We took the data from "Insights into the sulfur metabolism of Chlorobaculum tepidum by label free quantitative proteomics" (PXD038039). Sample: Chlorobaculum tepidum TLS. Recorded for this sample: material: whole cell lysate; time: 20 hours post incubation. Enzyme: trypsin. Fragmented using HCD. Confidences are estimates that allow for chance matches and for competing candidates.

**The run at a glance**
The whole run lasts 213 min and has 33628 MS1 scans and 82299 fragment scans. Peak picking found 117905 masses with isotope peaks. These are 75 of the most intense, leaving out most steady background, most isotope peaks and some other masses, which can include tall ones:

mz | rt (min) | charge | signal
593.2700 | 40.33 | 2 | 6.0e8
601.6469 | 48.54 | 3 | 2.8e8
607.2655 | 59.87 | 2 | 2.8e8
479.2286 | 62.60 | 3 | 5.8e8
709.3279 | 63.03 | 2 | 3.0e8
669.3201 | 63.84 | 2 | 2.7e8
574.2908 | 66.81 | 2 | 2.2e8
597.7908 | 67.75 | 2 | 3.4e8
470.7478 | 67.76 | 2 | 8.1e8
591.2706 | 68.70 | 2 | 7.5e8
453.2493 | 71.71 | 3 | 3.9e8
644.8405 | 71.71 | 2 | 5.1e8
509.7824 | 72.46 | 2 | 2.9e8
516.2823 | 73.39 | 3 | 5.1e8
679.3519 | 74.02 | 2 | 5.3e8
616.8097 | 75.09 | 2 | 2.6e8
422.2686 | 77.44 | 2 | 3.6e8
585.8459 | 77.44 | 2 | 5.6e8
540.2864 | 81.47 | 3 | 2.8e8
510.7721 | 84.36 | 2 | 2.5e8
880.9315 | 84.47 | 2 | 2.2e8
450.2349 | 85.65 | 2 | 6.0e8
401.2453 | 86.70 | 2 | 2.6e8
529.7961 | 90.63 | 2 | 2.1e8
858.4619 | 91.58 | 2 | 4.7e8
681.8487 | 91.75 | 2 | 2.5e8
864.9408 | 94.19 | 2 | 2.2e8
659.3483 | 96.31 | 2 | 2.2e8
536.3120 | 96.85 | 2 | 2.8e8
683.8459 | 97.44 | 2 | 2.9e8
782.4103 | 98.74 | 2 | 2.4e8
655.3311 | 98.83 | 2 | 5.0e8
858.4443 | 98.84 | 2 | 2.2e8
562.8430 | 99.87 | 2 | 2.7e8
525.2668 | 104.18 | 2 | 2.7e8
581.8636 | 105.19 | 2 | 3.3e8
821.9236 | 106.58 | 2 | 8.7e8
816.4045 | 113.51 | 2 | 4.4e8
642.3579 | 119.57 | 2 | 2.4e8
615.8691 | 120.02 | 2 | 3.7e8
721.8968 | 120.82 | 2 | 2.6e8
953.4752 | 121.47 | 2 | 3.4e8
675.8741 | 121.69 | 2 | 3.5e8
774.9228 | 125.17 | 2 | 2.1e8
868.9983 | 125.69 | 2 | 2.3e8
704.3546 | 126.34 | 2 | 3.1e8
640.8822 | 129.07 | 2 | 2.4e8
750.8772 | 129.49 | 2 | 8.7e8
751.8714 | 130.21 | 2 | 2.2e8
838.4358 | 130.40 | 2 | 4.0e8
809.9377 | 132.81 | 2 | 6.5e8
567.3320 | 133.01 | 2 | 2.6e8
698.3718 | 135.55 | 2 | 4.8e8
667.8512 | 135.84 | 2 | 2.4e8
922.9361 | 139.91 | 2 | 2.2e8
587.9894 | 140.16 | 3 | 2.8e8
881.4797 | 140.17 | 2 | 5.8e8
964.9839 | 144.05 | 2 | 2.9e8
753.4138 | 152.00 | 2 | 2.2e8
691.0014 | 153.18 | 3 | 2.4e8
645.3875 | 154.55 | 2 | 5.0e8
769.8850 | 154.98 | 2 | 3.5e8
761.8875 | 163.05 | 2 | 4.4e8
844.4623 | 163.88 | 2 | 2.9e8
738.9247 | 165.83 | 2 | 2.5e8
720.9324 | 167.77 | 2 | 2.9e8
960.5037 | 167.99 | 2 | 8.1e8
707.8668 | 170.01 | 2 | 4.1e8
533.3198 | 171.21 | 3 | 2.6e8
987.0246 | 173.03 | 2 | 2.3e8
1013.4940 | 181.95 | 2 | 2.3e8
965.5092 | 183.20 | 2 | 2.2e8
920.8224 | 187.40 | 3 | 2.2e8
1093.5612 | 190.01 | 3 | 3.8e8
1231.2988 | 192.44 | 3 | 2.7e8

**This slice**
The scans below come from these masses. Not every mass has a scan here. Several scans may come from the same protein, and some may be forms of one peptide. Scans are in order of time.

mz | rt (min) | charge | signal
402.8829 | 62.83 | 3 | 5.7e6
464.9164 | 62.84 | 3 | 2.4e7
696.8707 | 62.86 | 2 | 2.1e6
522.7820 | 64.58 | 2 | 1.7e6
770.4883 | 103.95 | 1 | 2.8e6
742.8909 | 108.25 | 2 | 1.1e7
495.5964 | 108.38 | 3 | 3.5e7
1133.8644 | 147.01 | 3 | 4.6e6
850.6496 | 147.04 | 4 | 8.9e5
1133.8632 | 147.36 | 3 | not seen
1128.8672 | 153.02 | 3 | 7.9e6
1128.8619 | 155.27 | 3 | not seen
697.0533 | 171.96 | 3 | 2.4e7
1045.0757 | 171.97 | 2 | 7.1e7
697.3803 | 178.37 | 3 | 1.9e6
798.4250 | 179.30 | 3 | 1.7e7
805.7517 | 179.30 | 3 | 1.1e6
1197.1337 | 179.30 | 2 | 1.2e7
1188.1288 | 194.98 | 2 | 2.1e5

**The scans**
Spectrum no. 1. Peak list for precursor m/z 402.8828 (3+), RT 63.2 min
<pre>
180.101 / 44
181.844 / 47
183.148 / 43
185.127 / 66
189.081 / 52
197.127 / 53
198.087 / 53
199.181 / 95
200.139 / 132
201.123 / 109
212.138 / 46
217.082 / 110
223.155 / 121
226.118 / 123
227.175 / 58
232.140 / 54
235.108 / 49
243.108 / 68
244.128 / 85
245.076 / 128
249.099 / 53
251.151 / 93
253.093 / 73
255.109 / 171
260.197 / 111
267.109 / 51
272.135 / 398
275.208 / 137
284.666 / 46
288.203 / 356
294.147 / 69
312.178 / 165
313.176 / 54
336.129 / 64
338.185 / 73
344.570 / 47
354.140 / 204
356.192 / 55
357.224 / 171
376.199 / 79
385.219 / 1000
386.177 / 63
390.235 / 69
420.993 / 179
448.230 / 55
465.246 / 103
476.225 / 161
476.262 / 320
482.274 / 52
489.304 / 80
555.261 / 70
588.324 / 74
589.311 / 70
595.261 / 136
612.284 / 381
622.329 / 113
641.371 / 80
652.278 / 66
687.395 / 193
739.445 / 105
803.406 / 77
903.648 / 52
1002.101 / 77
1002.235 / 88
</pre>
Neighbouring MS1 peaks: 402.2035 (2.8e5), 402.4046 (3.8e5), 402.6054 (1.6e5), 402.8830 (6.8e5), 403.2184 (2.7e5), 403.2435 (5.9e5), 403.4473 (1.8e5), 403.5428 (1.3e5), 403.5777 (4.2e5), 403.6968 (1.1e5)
Ions assigned:
312.178: y2
555.261: y4
612.284: y5
272.135: b2
385.219: b3
482.274: b4
448.230: b8^2+
595.261: y5-NH3
255.109: b2-NH3
465.246: b4-NH3
357.224: a3
Ranking:
  DRIPIGNEHR (confidence 99%)
Protein: Branched-chain-amino-acid aminotransferase (ilvE, Q8KC21)

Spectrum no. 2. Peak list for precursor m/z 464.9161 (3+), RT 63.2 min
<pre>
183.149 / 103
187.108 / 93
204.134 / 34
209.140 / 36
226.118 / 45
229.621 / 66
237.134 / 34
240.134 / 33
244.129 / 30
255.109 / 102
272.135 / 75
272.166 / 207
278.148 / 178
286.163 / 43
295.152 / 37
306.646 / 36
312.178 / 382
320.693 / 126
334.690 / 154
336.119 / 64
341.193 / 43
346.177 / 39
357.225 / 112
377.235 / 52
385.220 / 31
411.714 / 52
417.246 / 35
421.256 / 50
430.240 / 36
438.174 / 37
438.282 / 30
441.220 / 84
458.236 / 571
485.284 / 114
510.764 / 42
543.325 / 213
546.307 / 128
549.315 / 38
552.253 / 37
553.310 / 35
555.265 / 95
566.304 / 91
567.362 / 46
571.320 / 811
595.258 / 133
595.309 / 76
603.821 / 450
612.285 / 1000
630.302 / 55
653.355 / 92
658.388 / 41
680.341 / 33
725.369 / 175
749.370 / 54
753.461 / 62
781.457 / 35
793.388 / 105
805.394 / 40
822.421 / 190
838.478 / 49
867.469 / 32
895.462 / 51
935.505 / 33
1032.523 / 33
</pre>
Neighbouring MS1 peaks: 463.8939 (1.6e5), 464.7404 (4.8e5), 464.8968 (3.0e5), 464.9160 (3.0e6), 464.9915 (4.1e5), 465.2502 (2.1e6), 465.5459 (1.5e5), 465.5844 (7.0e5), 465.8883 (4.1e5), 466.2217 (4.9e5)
Relative to scan 1, the neutral mass is about 186.10 Da heavier. The two peak together, so the shorter may have broken off the longer in the ion source. Shared peaks include that scan's y2, y4 and y5. Moved by the same mass: that scan's b2 to 458.236 (b4 here), b3 to 571.320 (b5 here).
Ions assigned:
312.178: y2
441.220: y3
555.265: y4
612.285: y5
306.646: y5^2+
725.369: y6
822.421: y7
411.714: y7^2+
935.505: y8
546.307: y9^2+
603.821: y10^2+
653.355: y11^2+
187.108: b2
458.236: b4
229.621: b4^2+
571.320: b5
286.163: b5^2+
334.690: b6^2+
781.457: b7
838.478: b8
295.152: y2-NH3
595.258: y5-NH3
805.394: y7-NH3
595.309: y10-NH3^2+
553.310: b5-H2O
430.240: a4
543.325: a5
753.461: a7
272.135: int DR
385.220: int DRI
438.174: int GNEH
Ranking:
  SVDRIPIGNEHR (confidence 99%)
Protein: Branched-chain-amino-acid aminotransferase (ilvE, Q8KC21)

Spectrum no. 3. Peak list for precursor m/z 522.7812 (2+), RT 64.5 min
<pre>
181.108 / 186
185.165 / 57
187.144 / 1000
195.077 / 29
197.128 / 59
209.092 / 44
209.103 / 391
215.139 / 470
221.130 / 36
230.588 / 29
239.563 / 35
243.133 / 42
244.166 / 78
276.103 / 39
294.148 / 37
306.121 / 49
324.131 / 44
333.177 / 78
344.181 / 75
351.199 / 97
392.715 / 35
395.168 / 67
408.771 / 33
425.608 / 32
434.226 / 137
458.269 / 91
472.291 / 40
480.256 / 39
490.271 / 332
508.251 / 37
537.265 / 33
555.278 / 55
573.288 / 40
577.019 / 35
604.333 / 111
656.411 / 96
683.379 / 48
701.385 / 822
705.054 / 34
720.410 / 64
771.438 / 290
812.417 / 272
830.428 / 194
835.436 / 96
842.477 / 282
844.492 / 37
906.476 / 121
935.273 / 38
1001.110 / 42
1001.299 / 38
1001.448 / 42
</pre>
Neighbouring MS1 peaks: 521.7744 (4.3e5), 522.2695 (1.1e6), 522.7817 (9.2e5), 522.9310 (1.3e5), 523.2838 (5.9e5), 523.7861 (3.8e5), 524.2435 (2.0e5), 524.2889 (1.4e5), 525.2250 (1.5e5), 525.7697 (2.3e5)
Ions assigned:
333.177: y3
434.226: y4
604.333: y6
701.385: y7
351.199: y7^2+
830.428: y8
215.139: b2
344.181: b3
683.379: y7-H2O
812.417: y8-H2O
197.128: b2-H2O
187.144: a2
243.133: int LE
555.278: int PGLTGE
Ranking:
  TLEPGLTGEK (confidence 99%)
Protein: Protoporphyrinogen IX oxidase (CT1504, Q8KCB9)
Probable co-eluting peptide: HADAIM[+15.9949]LTR (2+, m/z 522.27): b2 209.103, b3 324.131, b4 395.168, b5 508.251, y6 720.410, y7 835.436, y8 906.476

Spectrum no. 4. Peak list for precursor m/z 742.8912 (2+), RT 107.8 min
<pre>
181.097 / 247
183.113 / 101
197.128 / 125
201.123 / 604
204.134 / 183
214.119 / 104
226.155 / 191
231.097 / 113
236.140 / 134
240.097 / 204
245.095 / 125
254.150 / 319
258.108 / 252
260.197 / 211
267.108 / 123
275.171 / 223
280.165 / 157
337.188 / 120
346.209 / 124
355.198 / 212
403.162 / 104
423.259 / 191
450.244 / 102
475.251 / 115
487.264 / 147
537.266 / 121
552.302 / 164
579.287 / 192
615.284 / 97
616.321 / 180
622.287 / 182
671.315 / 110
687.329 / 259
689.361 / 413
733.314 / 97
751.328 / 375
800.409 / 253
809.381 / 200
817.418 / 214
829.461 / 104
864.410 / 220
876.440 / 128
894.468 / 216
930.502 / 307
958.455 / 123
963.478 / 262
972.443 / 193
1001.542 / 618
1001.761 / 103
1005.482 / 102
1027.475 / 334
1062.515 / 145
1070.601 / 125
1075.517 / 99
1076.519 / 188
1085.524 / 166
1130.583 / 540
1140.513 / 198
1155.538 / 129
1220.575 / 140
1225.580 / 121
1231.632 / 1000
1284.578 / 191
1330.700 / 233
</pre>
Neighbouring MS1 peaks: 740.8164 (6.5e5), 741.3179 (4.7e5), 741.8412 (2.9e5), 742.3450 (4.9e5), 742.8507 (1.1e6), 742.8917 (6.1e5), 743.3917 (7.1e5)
Ions assigned:
260.197: y2
423.259: y3
552.302: y4
689.361: y5
817.418: y6
930.502: y7
1001.542: y8
1130.583: y9
1231.632: y10
616.321: y10^2+
1330.700: y11
254.150: b3
355.198: b4
1062.515: b10
1225.580: b11
236.140: b3-H2O
337.188: b4-H2O
537.266: b6-H2O
226.155: a3
197.128: int PV
231.097: int TE
267.108: int HE
450.244: int ALQH
Ranking:
  GPVTEALQHEYLK (confidence 99%)
Protein: Branched-chain-amino-acid aminotransferase (ilvE, Q8KC21)
Probable co-eluting peptide: TVEQYIEM[+15.9949]EAAGK (2+, m/z 742.85): b2 201.123, y2 204.134, y3 275.171, y4 346.209, y5 475.251, y6 622.287, y7 751.328, y8 864.410, y9 1027.475, y10 1155.538, y11 1284.578

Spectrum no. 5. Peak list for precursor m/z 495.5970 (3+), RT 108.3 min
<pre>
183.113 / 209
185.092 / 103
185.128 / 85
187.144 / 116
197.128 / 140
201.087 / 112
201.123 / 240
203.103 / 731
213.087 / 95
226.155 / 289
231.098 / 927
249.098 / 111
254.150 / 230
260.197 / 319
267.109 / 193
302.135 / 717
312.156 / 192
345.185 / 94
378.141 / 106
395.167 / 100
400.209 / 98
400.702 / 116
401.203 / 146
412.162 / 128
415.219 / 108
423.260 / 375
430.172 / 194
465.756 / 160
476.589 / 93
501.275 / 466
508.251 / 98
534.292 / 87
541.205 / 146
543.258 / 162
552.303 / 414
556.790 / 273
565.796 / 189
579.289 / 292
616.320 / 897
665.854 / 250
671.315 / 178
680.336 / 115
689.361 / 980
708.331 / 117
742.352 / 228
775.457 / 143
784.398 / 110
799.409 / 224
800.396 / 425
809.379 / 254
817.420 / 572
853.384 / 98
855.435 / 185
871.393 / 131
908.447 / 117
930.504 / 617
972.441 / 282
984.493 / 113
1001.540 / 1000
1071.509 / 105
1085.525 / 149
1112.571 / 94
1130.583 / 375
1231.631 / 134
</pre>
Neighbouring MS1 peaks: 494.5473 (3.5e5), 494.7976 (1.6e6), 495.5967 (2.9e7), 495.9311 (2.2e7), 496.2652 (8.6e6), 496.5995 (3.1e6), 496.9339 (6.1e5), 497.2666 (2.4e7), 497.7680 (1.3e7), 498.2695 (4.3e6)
Same neutral mass as scan 4, in a different charge state. Recurring here: that scan's y4, y5, y6, y7, y8, y9, y10 and y10^2+.
Ions assigned:
260.197: y2
423.260: y3
552.303: y4
689.361: y5
345.185: y5^2+
817.420: y6
930.504: y7
465.756: y7^2+
1001.540: y8
501.275: y8^2+
1130.583: y9
565.796: y9^2+
1231.631: y10
616.320: y10^2+
665.854: y11^2+
476.589: y12^3+
254.150: b3
534.292: y4-H2O
799.409: y6-H2O
800.396: y6-NH3
400.209: y6-H2O^2+
400.702: y6-NH3^2+
1112.571: y9-H2O
556.790: y9-H2O^2+
226.155: a3
183.113: int VT-H2O
185.128: int AL
197.128: int PV
201.087: int EA
201.123: int VT
203.103: int TE-CO
213.087: int TE-H2O
231.098: int TE
249.098: int HE-H2O
267.109: int HE
302.135: int TEA
395.167: int QHE
401.203: int VTEA
412.162: int HEY-H2O
415.219: int TEAL
430.172: int HEY
508.251: int LQHE
543.258: int HEYL
Ranking:
  GPVTEALQHEYLK (confidence 99%)
Protein: Branched-chain-amino-acid aminotransferase (ilvE, Q8KC21)

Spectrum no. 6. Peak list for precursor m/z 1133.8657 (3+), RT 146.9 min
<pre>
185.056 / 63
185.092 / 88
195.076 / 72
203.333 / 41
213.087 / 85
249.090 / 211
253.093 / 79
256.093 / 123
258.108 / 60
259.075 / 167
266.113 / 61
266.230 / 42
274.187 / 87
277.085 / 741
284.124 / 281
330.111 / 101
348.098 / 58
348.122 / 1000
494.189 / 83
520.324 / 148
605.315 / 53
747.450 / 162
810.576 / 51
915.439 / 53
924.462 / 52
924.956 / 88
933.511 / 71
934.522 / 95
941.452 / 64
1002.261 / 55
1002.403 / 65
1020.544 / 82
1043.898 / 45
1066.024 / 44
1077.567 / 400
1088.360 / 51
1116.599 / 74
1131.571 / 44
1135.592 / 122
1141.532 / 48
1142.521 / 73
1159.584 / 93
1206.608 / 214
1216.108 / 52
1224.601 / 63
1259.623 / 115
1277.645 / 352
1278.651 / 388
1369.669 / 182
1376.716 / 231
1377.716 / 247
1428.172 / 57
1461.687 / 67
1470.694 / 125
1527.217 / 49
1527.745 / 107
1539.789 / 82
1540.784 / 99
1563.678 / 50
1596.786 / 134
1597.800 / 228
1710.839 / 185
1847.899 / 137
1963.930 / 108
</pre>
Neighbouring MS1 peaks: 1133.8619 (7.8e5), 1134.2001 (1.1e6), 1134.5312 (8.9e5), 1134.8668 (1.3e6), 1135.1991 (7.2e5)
Ions assigned:
274.187: y2
520.324: y4
747.450: y6
933.511: y8
1020.544: y9
1077.567: y10
1206.608: y11
1277.645: y12
1376.716: y13
1539.789: y14
1596.786: y15
1710.839: y16
1847.899: y17
924.462: y17^2+
277.085: b2
348.122: b3
1461.687: y28-NH3^2+
213.087: b2-CH4SO
259.075: b2-H2O
284.124: b3-CH4SO
330.111: b3-H2O
249.090: a2
253.093: int DH
258.108: int AEG
1278.651: y12 isotope
1377.716: y13 isotope
1540.784: y14 isotope
1597.800: y15 isotope
Ranking:
  M[+15.9949]EALSDGYAEGLALDHNGYVAEGSGENIFVVR (confidence 90%)
Protein: Branched-chain-amino-acid aminotransferase (ilvE, Q8KC21)

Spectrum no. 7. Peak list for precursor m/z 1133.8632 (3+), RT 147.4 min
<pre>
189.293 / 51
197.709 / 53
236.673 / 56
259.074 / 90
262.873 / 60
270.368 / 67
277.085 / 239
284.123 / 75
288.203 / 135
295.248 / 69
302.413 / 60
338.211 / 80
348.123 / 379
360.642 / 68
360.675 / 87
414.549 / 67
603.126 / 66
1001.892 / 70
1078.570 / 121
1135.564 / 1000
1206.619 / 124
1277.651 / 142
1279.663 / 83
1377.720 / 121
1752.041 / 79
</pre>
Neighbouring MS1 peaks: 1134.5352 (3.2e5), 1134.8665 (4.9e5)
Same precursor as scan 6. The peaks in common include scan 6's b2, b3, y11 and y12.
Ions assigned:
1206.619: y11
1277.651: y12
277.085: b2
348.123: b3
259.074: b2-H2O
284.123: b3-CH4SO
Ranking:
  M[+15.9949]EALSDGYAEGLALDHNGYVAEGSGENIFVVR (confidence 60%)
  anything else (confidence 40%)
Protein: Branched-chain-amino-acid aminotransferase (ilvE, Q8KC21), if the peptide is right

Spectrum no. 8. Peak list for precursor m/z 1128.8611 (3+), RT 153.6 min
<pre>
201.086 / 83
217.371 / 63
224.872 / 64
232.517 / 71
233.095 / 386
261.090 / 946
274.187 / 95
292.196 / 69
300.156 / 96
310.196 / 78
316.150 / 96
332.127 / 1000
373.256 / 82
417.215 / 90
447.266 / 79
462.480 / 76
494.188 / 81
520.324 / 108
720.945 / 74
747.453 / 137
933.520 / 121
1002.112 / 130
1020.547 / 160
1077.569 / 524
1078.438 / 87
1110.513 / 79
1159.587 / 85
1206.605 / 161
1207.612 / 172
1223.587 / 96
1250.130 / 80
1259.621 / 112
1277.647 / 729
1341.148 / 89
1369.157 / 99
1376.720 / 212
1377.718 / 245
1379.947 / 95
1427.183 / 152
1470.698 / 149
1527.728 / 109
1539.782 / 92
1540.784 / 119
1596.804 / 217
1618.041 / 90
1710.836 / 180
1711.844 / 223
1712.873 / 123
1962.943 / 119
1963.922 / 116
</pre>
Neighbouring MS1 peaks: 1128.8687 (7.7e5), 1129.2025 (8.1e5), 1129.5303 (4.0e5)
Compared with scan 6, this peptide measures about 15.01 Da lighter. Shared peaks include that scan's y8, y9, y10, y11, y12, y13, y14 and y15.
Ions assigned:
274.187: y2
373.256: y3
520.324: y4
747.453: y6
933.520: y8
1020.547: y9
1077.569: y10
1206.605: y11
1277.647: y12
1376.720: y13
1539.782: y14
1596.804: y15
1711.844: y16
1963.922: y18
1159.587: y22^2+
1259.621: y24^2+
1341.148: y25^2+
1427.183: y27^2+
1470.698: y28^2+
261.090: b2
332.127: b3
233.095: a2
201.086: int EA
300.156: int EGL
316.150: int LSD
1207.612: y11 isotope
1377.718: y13 isotope
1540.784: y14 isotope
Ranking:
  MEALSDGYAEGLALDHN[+0.9840]GYVAEGSGENIFVVR (confidence 85%)
  anything else (confidence 15%)
Protein: Branched-chain-amino-acid aminotransferase (ilvE, Q8KC21)

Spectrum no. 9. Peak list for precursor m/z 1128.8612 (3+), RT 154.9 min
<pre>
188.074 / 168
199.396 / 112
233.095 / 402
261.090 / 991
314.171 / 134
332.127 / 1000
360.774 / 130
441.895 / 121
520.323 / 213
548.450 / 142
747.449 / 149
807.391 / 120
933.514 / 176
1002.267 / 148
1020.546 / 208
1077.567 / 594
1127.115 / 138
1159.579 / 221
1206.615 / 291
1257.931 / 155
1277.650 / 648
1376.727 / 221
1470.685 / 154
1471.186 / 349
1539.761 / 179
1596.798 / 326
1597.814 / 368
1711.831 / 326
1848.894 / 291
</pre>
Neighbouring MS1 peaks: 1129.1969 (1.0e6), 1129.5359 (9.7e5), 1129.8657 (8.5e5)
The same precursor as scan 8. Recurring here: scan 8's y10, y11, y12, y13, y15, y16, y22^2+ and y28^2+.
Ions assigned:
520.323: y4
747.449: y6
933.514: y8
1020.546: y9
1077.567: y10
1206.615: y11
1277.650: y12
1376.727: y13
1596.798: y15
1711.831: y16
1848.894: y17
1159.579: y22^2+
1470.685: y28^2+
261.090: b2
332.127: b3
233.095: a2
314.171: int EAL
1471.186: y28^2+ isotope
1597.814: y15 isotope
Ranking:
  MEALSDGYAEGLALDHN[+0.9840]GYVAEGSGENIFVVR (confidence 98%)
Protein: Branched-chain-amino-acid aminotransferase (ilvE, Q8KC21)

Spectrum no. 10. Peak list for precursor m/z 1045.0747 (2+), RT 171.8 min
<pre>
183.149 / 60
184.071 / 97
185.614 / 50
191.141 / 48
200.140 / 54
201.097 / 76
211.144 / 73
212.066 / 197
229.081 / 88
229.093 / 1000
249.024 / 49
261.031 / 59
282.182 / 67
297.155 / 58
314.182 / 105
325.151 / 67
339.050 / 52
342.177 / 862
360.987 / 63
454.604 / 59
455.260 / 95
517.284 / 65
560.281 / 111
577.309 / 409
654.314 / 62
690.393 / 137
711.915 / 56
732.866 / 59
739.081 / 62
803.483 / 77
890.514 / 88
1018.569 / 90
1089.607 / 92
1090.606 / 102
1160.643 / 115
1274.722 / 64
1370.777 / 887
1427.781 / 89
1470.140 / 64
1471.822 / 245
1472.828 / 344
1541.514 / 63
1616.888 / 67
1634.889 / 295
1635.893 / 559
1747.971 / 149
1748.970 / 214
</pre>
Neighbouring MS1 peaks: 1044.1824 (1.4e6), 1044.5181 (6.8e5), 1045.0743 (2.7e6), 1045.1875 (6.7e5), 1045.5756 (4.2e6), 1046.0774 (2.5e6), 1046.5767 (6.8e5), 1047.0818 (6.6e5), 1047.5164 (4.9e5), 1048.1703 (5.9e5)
Ions assigned:
577.309: y5
690.393: y6
803.483: y7
890.514: y8
1018.569: y9
1089.607: y10
1160.643: y11
1370.777: y13
1471.822: y14
1634.889: y15
1747.971: y16
229.093: b2
342.177: b3
455.260: b4
560.281: y5-NH3
1616.888: y15-H2O
212.066: b2-NH3
325.151: b3-NH3
201.097: a2
314.182: a3
183.149: int PL-CO
211.144: int PL
282.182: int PLA
1090.606: y10 isotope
1472.828: y14 isotope
1635.893: y15 isotope
1748.970: y16 isotope
Ranking:
  NNIIYTPLAAQSILPGFTR (confidence 99%)
Protein: Branched-chain-amino-acid aminotransferase (ilvE, Q8KC21)

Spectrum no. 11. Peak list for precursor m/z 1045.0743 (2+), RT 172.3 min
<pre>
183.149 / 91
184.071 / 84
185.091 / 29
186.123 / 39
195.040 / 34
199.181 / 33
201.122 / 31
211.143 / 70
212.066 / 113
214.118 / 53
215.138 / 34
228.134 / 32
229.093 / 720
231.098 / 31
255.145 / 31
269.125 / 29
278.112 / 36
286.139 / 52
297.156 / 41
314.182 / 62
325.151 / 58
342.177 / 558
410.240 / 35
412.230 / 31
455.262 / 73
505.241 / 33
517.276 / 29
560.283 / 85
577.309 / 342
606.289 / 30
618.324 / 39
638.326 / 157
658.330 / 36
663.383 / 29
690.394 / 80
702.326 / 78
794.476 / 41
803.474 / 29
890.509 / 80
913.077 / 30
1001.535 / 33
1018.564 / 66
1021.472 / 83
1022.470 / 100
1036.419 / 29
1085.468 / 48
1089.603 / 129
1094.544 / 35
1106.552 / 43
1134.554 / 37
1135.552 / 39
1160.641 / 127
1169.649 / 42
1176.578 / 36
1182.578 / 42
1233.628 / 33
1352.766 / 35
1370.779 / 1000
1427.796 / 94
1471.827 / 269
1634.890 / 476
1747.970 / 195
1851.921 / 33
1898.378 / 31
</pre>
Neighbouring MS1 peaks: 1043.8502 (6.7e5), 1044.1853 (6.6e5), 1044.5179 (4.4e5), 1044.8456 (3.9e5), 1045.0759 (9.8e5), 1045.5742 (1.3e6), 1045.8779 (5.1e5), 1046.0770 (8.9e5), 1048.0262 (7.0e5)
Same precursor as scan 10. Shared peaks include scan 10's y8, y9, y10, y11, y13, y14, y15 and y16.
Ions assigned:
577.309: y5
690.394: y6
803.474: y7
890.509: y8
1018.564: y9
1089.603: y10
1160.641: y11
1370.779: y13
1471.827: y14
1634.890: y15
1747.970: y16
229.093: b2
342.177: b3
455.262: b4
618.324: b5
560.283: y5-NH3
1001.535: y9-NH3
1352.766: y13-H2O
212.066: b2-NH3
325.151: b3-NH3
314.182: a3
183.149: int PL-CO
201.122: int SI
211.143: int PL
228.134: int NI
Ranking:
  NNIIYTPLAAQSILPGFTR (confidence 99%)
Protein: Branched-chain-amino-acid aminotransferase (ilvE, Q8KC21)

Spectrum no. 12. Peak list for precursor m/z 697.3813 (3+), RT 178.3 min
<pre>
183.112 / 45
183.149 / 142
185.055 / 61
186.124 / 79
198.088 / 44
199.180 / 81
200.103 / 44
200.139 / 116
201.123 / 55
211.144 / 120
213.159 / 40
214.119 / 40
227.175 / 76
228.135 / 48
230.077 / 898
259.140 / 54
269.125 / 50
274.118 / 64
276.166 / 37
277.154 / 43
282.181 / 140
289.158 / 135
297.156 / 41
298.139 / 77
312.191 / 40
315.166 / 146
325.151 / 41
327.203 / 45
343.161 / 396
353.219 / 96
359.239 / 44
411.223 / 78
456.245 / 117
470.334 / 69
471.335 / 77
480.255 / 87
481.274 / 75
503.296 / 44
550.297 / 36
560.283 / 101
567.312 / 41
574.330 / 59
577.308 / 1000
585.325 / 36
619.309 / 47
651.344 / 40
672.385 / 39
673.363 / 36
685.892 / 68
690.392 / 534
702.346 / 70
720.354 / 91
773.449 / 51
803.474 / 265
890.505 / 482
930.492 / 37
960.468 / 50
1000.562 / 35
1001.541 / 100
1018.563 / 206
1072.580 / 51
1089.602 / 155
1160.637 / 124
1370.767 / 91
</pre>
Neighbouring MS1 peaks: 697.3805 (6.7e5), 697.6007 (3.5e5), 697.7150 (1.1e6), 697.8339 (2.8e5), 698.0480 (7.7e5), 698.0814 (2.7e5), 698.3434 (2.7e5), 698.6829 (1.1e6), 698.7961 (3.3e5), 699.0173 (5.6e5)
Against scan 10, this peptide measures about 0.99 Da heavier. The peaks in common include that scan's y5, y6, y7, y8, y9, y10, y11 and y13. Moved by the same mass: that scan's b2 to 230.077, b3 to 343.161, b4 to 456.245.
Ions assigned:
276.166: y2
480.255: y4
577.308: y5
289.158: y5^2+
690.392: y6
803.474: y7
890.505: y8
1018.563: y9
1089.602: y10
1160.637: y11
1370.767: y13
685.892: y13^2+
230.077: b2
343.161: b3
456.245: b4
619.309: b5
720.354: b6
930.492: b8
259.140: y2-NH3
560.283: y5-NH3
672.385: y6-H2O
673.363: y6-NH3
1000.562: y9-H2O
325.151: b3-H2O
702.346: b6-H2O
315.166: a3
183.112: int SI-H2O
183.149: int PL-CO
199.180: int II-CO
200.103: int AQ
200.139: int NI-CO
201.123: int SI
211.144: int PL
227.175: int II
228.135: int NI
277.154: int IY
282.181: int PLA
312.191: int TPL
353.219: int PLAA
481.274: int PLAAQ
Ranking:
  N[+0.9840]NIIYTPLAAQSILPGFTR (confidence 55%)
  NN[+0.9840]IIYTPLAAQSILPGFTR (confidence 45%)
Same sequence; the site is what is uncertain.
Protein: Branched-chain-amino-acid aminotransferase (ilvE, Q8KC21)

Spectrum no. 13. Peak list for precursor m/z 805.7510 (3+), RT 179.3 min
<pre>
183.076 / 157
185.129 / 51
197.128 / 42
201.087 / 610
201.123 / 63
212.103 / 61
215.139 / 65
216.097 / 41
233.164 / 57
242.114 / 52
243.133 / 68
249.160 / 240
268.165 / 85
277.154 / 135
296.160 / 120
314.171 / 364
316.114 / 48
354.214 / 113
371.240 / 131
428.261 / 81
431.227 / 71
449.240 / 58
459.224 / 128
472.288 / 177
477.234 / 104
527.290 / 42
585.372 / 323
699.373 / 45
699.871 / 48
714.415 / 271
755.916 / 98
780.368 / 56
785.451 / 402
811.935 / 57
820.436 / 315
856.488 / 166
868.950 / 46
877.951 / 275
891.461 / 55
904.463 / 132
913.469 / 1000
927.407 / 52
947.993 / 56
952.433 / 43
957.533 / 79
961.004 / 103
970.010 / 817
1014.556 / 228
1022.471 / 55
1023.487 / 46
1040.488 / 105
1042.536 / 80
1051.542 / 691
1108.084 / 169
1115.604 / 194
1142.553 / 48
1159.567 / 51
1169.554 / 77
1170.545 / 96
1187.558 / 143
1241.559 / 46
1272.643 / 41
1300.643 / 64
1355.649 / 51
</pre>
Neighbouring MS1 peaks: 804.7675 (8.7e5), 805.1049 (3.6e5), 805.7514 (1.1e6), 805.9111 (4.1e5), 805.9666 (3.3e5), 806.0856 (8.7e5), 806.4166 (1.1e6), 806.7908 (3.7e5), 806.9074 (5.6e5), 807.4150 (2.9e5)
Ions assigned:
371.240: y3
472.288: y4
585.372: y5
714.415: y6
785.451: y7
856.488: y8
957.533: y9
1014.556: y10
1115.604: y11
820.436: y15^2+
877.951: y16^2+
913.469: y17^2+
970.010: y18^2+
1051.542: y19^2+
1108.084: y20^2+
201.087: b2
314.171: b3
477.234: b4
927.407: b8
1040.488: b9
1187.558: b10
1300.643: b11
354.214: y3-NH3
868.950: y16-H2O^2+
904.463: y17-H2O^2+
961.004: y18-H2O^2+
1042.536: y19-H2O^2+
183.076: b2-H2O
296.160: b3-H2O
459.224: b4-H2O
1022.471: b9-H2O
1169.554: b10-H2O
449.240: a4
1159.567: a10
1272.643: a11
185.129: int AL
197.128: int PV
215.139: int LT
243.133: int EI
249.160: int LY-CO
277.154: int LY
Ranking:
  EALYIADEIFLTGTAAEITPVR, carrying a sodium ion in place of a proton (+21.982 Da) at an undetermined site (confidence 90%)
Protein: Branched-chain-amino-acid aminotransferase (ilvE, Q8KC21)

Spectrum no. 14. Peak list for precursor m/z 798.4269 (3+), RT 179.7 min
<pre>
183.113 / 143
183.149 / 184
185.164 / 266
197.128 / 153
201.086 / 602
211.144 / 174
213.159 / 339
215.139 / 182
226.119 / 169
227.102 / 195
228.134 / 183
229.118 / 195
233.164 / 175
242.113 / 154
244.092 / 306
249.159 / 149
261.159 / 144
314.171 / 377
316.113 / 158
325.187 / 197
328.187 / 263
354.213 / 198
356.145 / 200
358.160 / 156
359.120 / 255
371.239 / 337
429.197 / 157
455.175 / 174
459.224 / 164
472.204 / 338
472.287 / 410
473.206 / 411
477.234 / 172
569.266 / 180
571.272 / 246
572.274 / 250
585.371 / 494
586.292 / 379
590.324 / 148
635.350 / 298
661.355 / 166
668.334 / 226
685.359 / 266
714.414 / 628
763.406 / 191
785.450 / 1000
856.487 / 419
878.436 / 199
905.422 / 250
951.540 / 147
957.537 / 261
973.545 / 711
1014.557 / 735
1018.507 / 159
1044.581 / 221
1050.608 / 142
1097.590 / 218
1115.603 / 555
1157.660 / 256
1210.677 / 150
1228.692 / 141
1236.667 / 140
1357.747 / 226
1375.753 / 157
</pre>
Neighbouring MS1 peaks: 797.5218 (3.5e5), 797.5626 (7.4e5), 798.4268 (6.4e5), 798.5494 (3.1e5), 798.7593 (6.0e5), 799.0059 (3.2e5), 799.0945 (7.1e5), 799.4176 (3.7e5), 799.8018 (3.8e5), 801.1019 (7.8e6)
Relative to scan 13, this peptide measures about 21.97 Da lighter. Shared peaks include that scan's y4, y5, y6, y7, y8, y9, y10 and y11. Moved by the same mass: that scan's b8 to 905.422, b9 to 1018.507.
Ions assigned:
371.239: y3
472.287: y4
585.371: y5
714.414: y6
785.450: y7
856.487: y8
957.537: y9
1014.557: y10
1115.603: y11
1228.692: y12
1375.753: y13
201.086: b2
314.171: b3
477.234: b4
661.355: b6
905.422: b8
1018.507: b9
354.213: y3-NH3
228.134: y4-NH3^2+
1097.590: y11-H2O
1210.677: y12-H2O
1357.747: y13-H2O
459.224: b4-H2O
197.128: int PV
215.139: int LT
233.164: int IF-CO
261.159: int IF
316.113: int ADE
358.160: int DEI
429.197: int IADE
Ranking:
  EALYIADEIFLTGTAAEITPVR (confidence 99%)
Protein: Branched-chain-amino-acid aminotransferase (ilvE, Q8KC21)

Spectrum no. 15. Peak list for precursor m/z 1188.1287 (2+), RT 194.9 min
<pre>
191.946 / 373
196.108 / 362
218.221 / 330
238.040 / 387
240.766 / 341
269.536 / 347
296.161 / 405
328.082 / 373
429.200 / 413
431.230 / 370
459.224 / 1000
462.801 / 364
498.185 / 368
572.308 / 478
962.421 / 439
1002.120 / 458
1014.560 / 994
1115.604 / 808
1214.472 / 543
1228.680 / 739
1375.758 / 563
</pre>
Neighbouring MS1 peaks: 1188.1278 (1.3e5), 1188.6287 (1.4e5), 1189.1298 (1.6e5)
Ions assigned:
1014.560: y10
1115.604: y11
1228.680: y12
1375.758: y13
296.161: b3
459.224: b4
572.308: b5
431.230: a4
429.200: int IADE
Ranking:
  [-18.0106]-EALYIADEIFLTGTAAEITPVR (confidence 40%)
  anything else (confidence 60%)
Protein: Branched-chain-amino-acid aminotransferase (ilvE, Q8KC21), if the peptide is right

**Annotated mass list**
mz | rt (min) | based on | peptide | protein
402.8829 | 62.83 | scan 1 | DRIPIGNEHR | ilvE
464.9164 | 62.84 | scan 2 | SVDRIPIGNEHR | ilvE
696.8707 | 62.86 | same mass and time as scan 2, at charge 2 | SVDRIPIGNEHR | ilvE
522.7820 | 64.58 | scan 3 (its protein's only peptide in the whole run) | TLEPGLTGEK | Protoporphyrinogen IX oxidase (Q8KCB9) (rests on one peptide)
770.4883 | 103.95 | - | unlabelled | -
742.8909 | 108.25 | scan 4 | GPVTEALQHEYLK | ilvE
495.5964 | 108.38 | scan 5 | GPVTEALQHEYLK | ilvE
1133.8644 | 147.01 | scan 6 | M[+15.9949]EALSDGYAEGLALDHNGYVAEGSGENIFVVR | ilvE
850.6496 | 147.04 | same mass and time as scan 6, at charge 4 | M[+15.9949]EALSDGYAEGLALDHNGYVAEGSGENIFVVR | ilvE
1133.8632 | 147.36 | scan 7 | M[+15.9949]EALSDGYAEGLALDHNGYVAEGSGENIFVVR (uncertain) | ilvE, if the peptide is right
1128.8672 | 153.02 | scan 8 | MEALSDGYAEGLALDHN[+0.9840]GYVAEGSGENIFVVR | ilvE
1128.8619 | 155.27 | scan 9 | MEALSDGYAEGLALDHN[+0.9840]GYVAEGSGENIFVVR | ilvE
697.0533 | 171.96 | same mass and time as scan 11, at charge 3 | NNIIYTPLAAQSILPGFTR | ilvE
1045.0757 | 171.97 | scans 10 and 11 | NNIIYTPLAAQSILPGFTR | ilvE
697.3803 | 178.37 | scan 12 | N[+0.9840]NIIYTPLAAQSILPGFTR (site uncertain) | ilvE
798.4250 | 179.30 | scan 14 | EALYIADEIFLTGTAAEITPVR | ilvE
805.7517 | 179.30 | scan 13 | EALYIADEIFLTGTAAEITPVR, carrying a sodium ion in place of a proton (+21.982 Da) at an undetermined site | ilvE
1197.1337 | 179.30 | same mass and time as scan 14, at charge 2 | EALYIADEIFLTGTAAEITPVR | ilvE
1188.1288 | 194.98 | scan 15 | [-18.0106]-EALYIADEIFLTGTAAEITPVR (only a guess) | ilvE, if the peptide is right

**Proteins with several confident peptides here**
- Scans 1, 2, 4, 5, 6, 8, 9, 10, 11, 12, 13 and 14: 6 peptides of Branched-chain-amino-acid aminotransferase (ilvE, Q8KC21). These scans cover residues 170-220 and 242-288 of its 303 residues. Scans 7 and 15 may belong here too.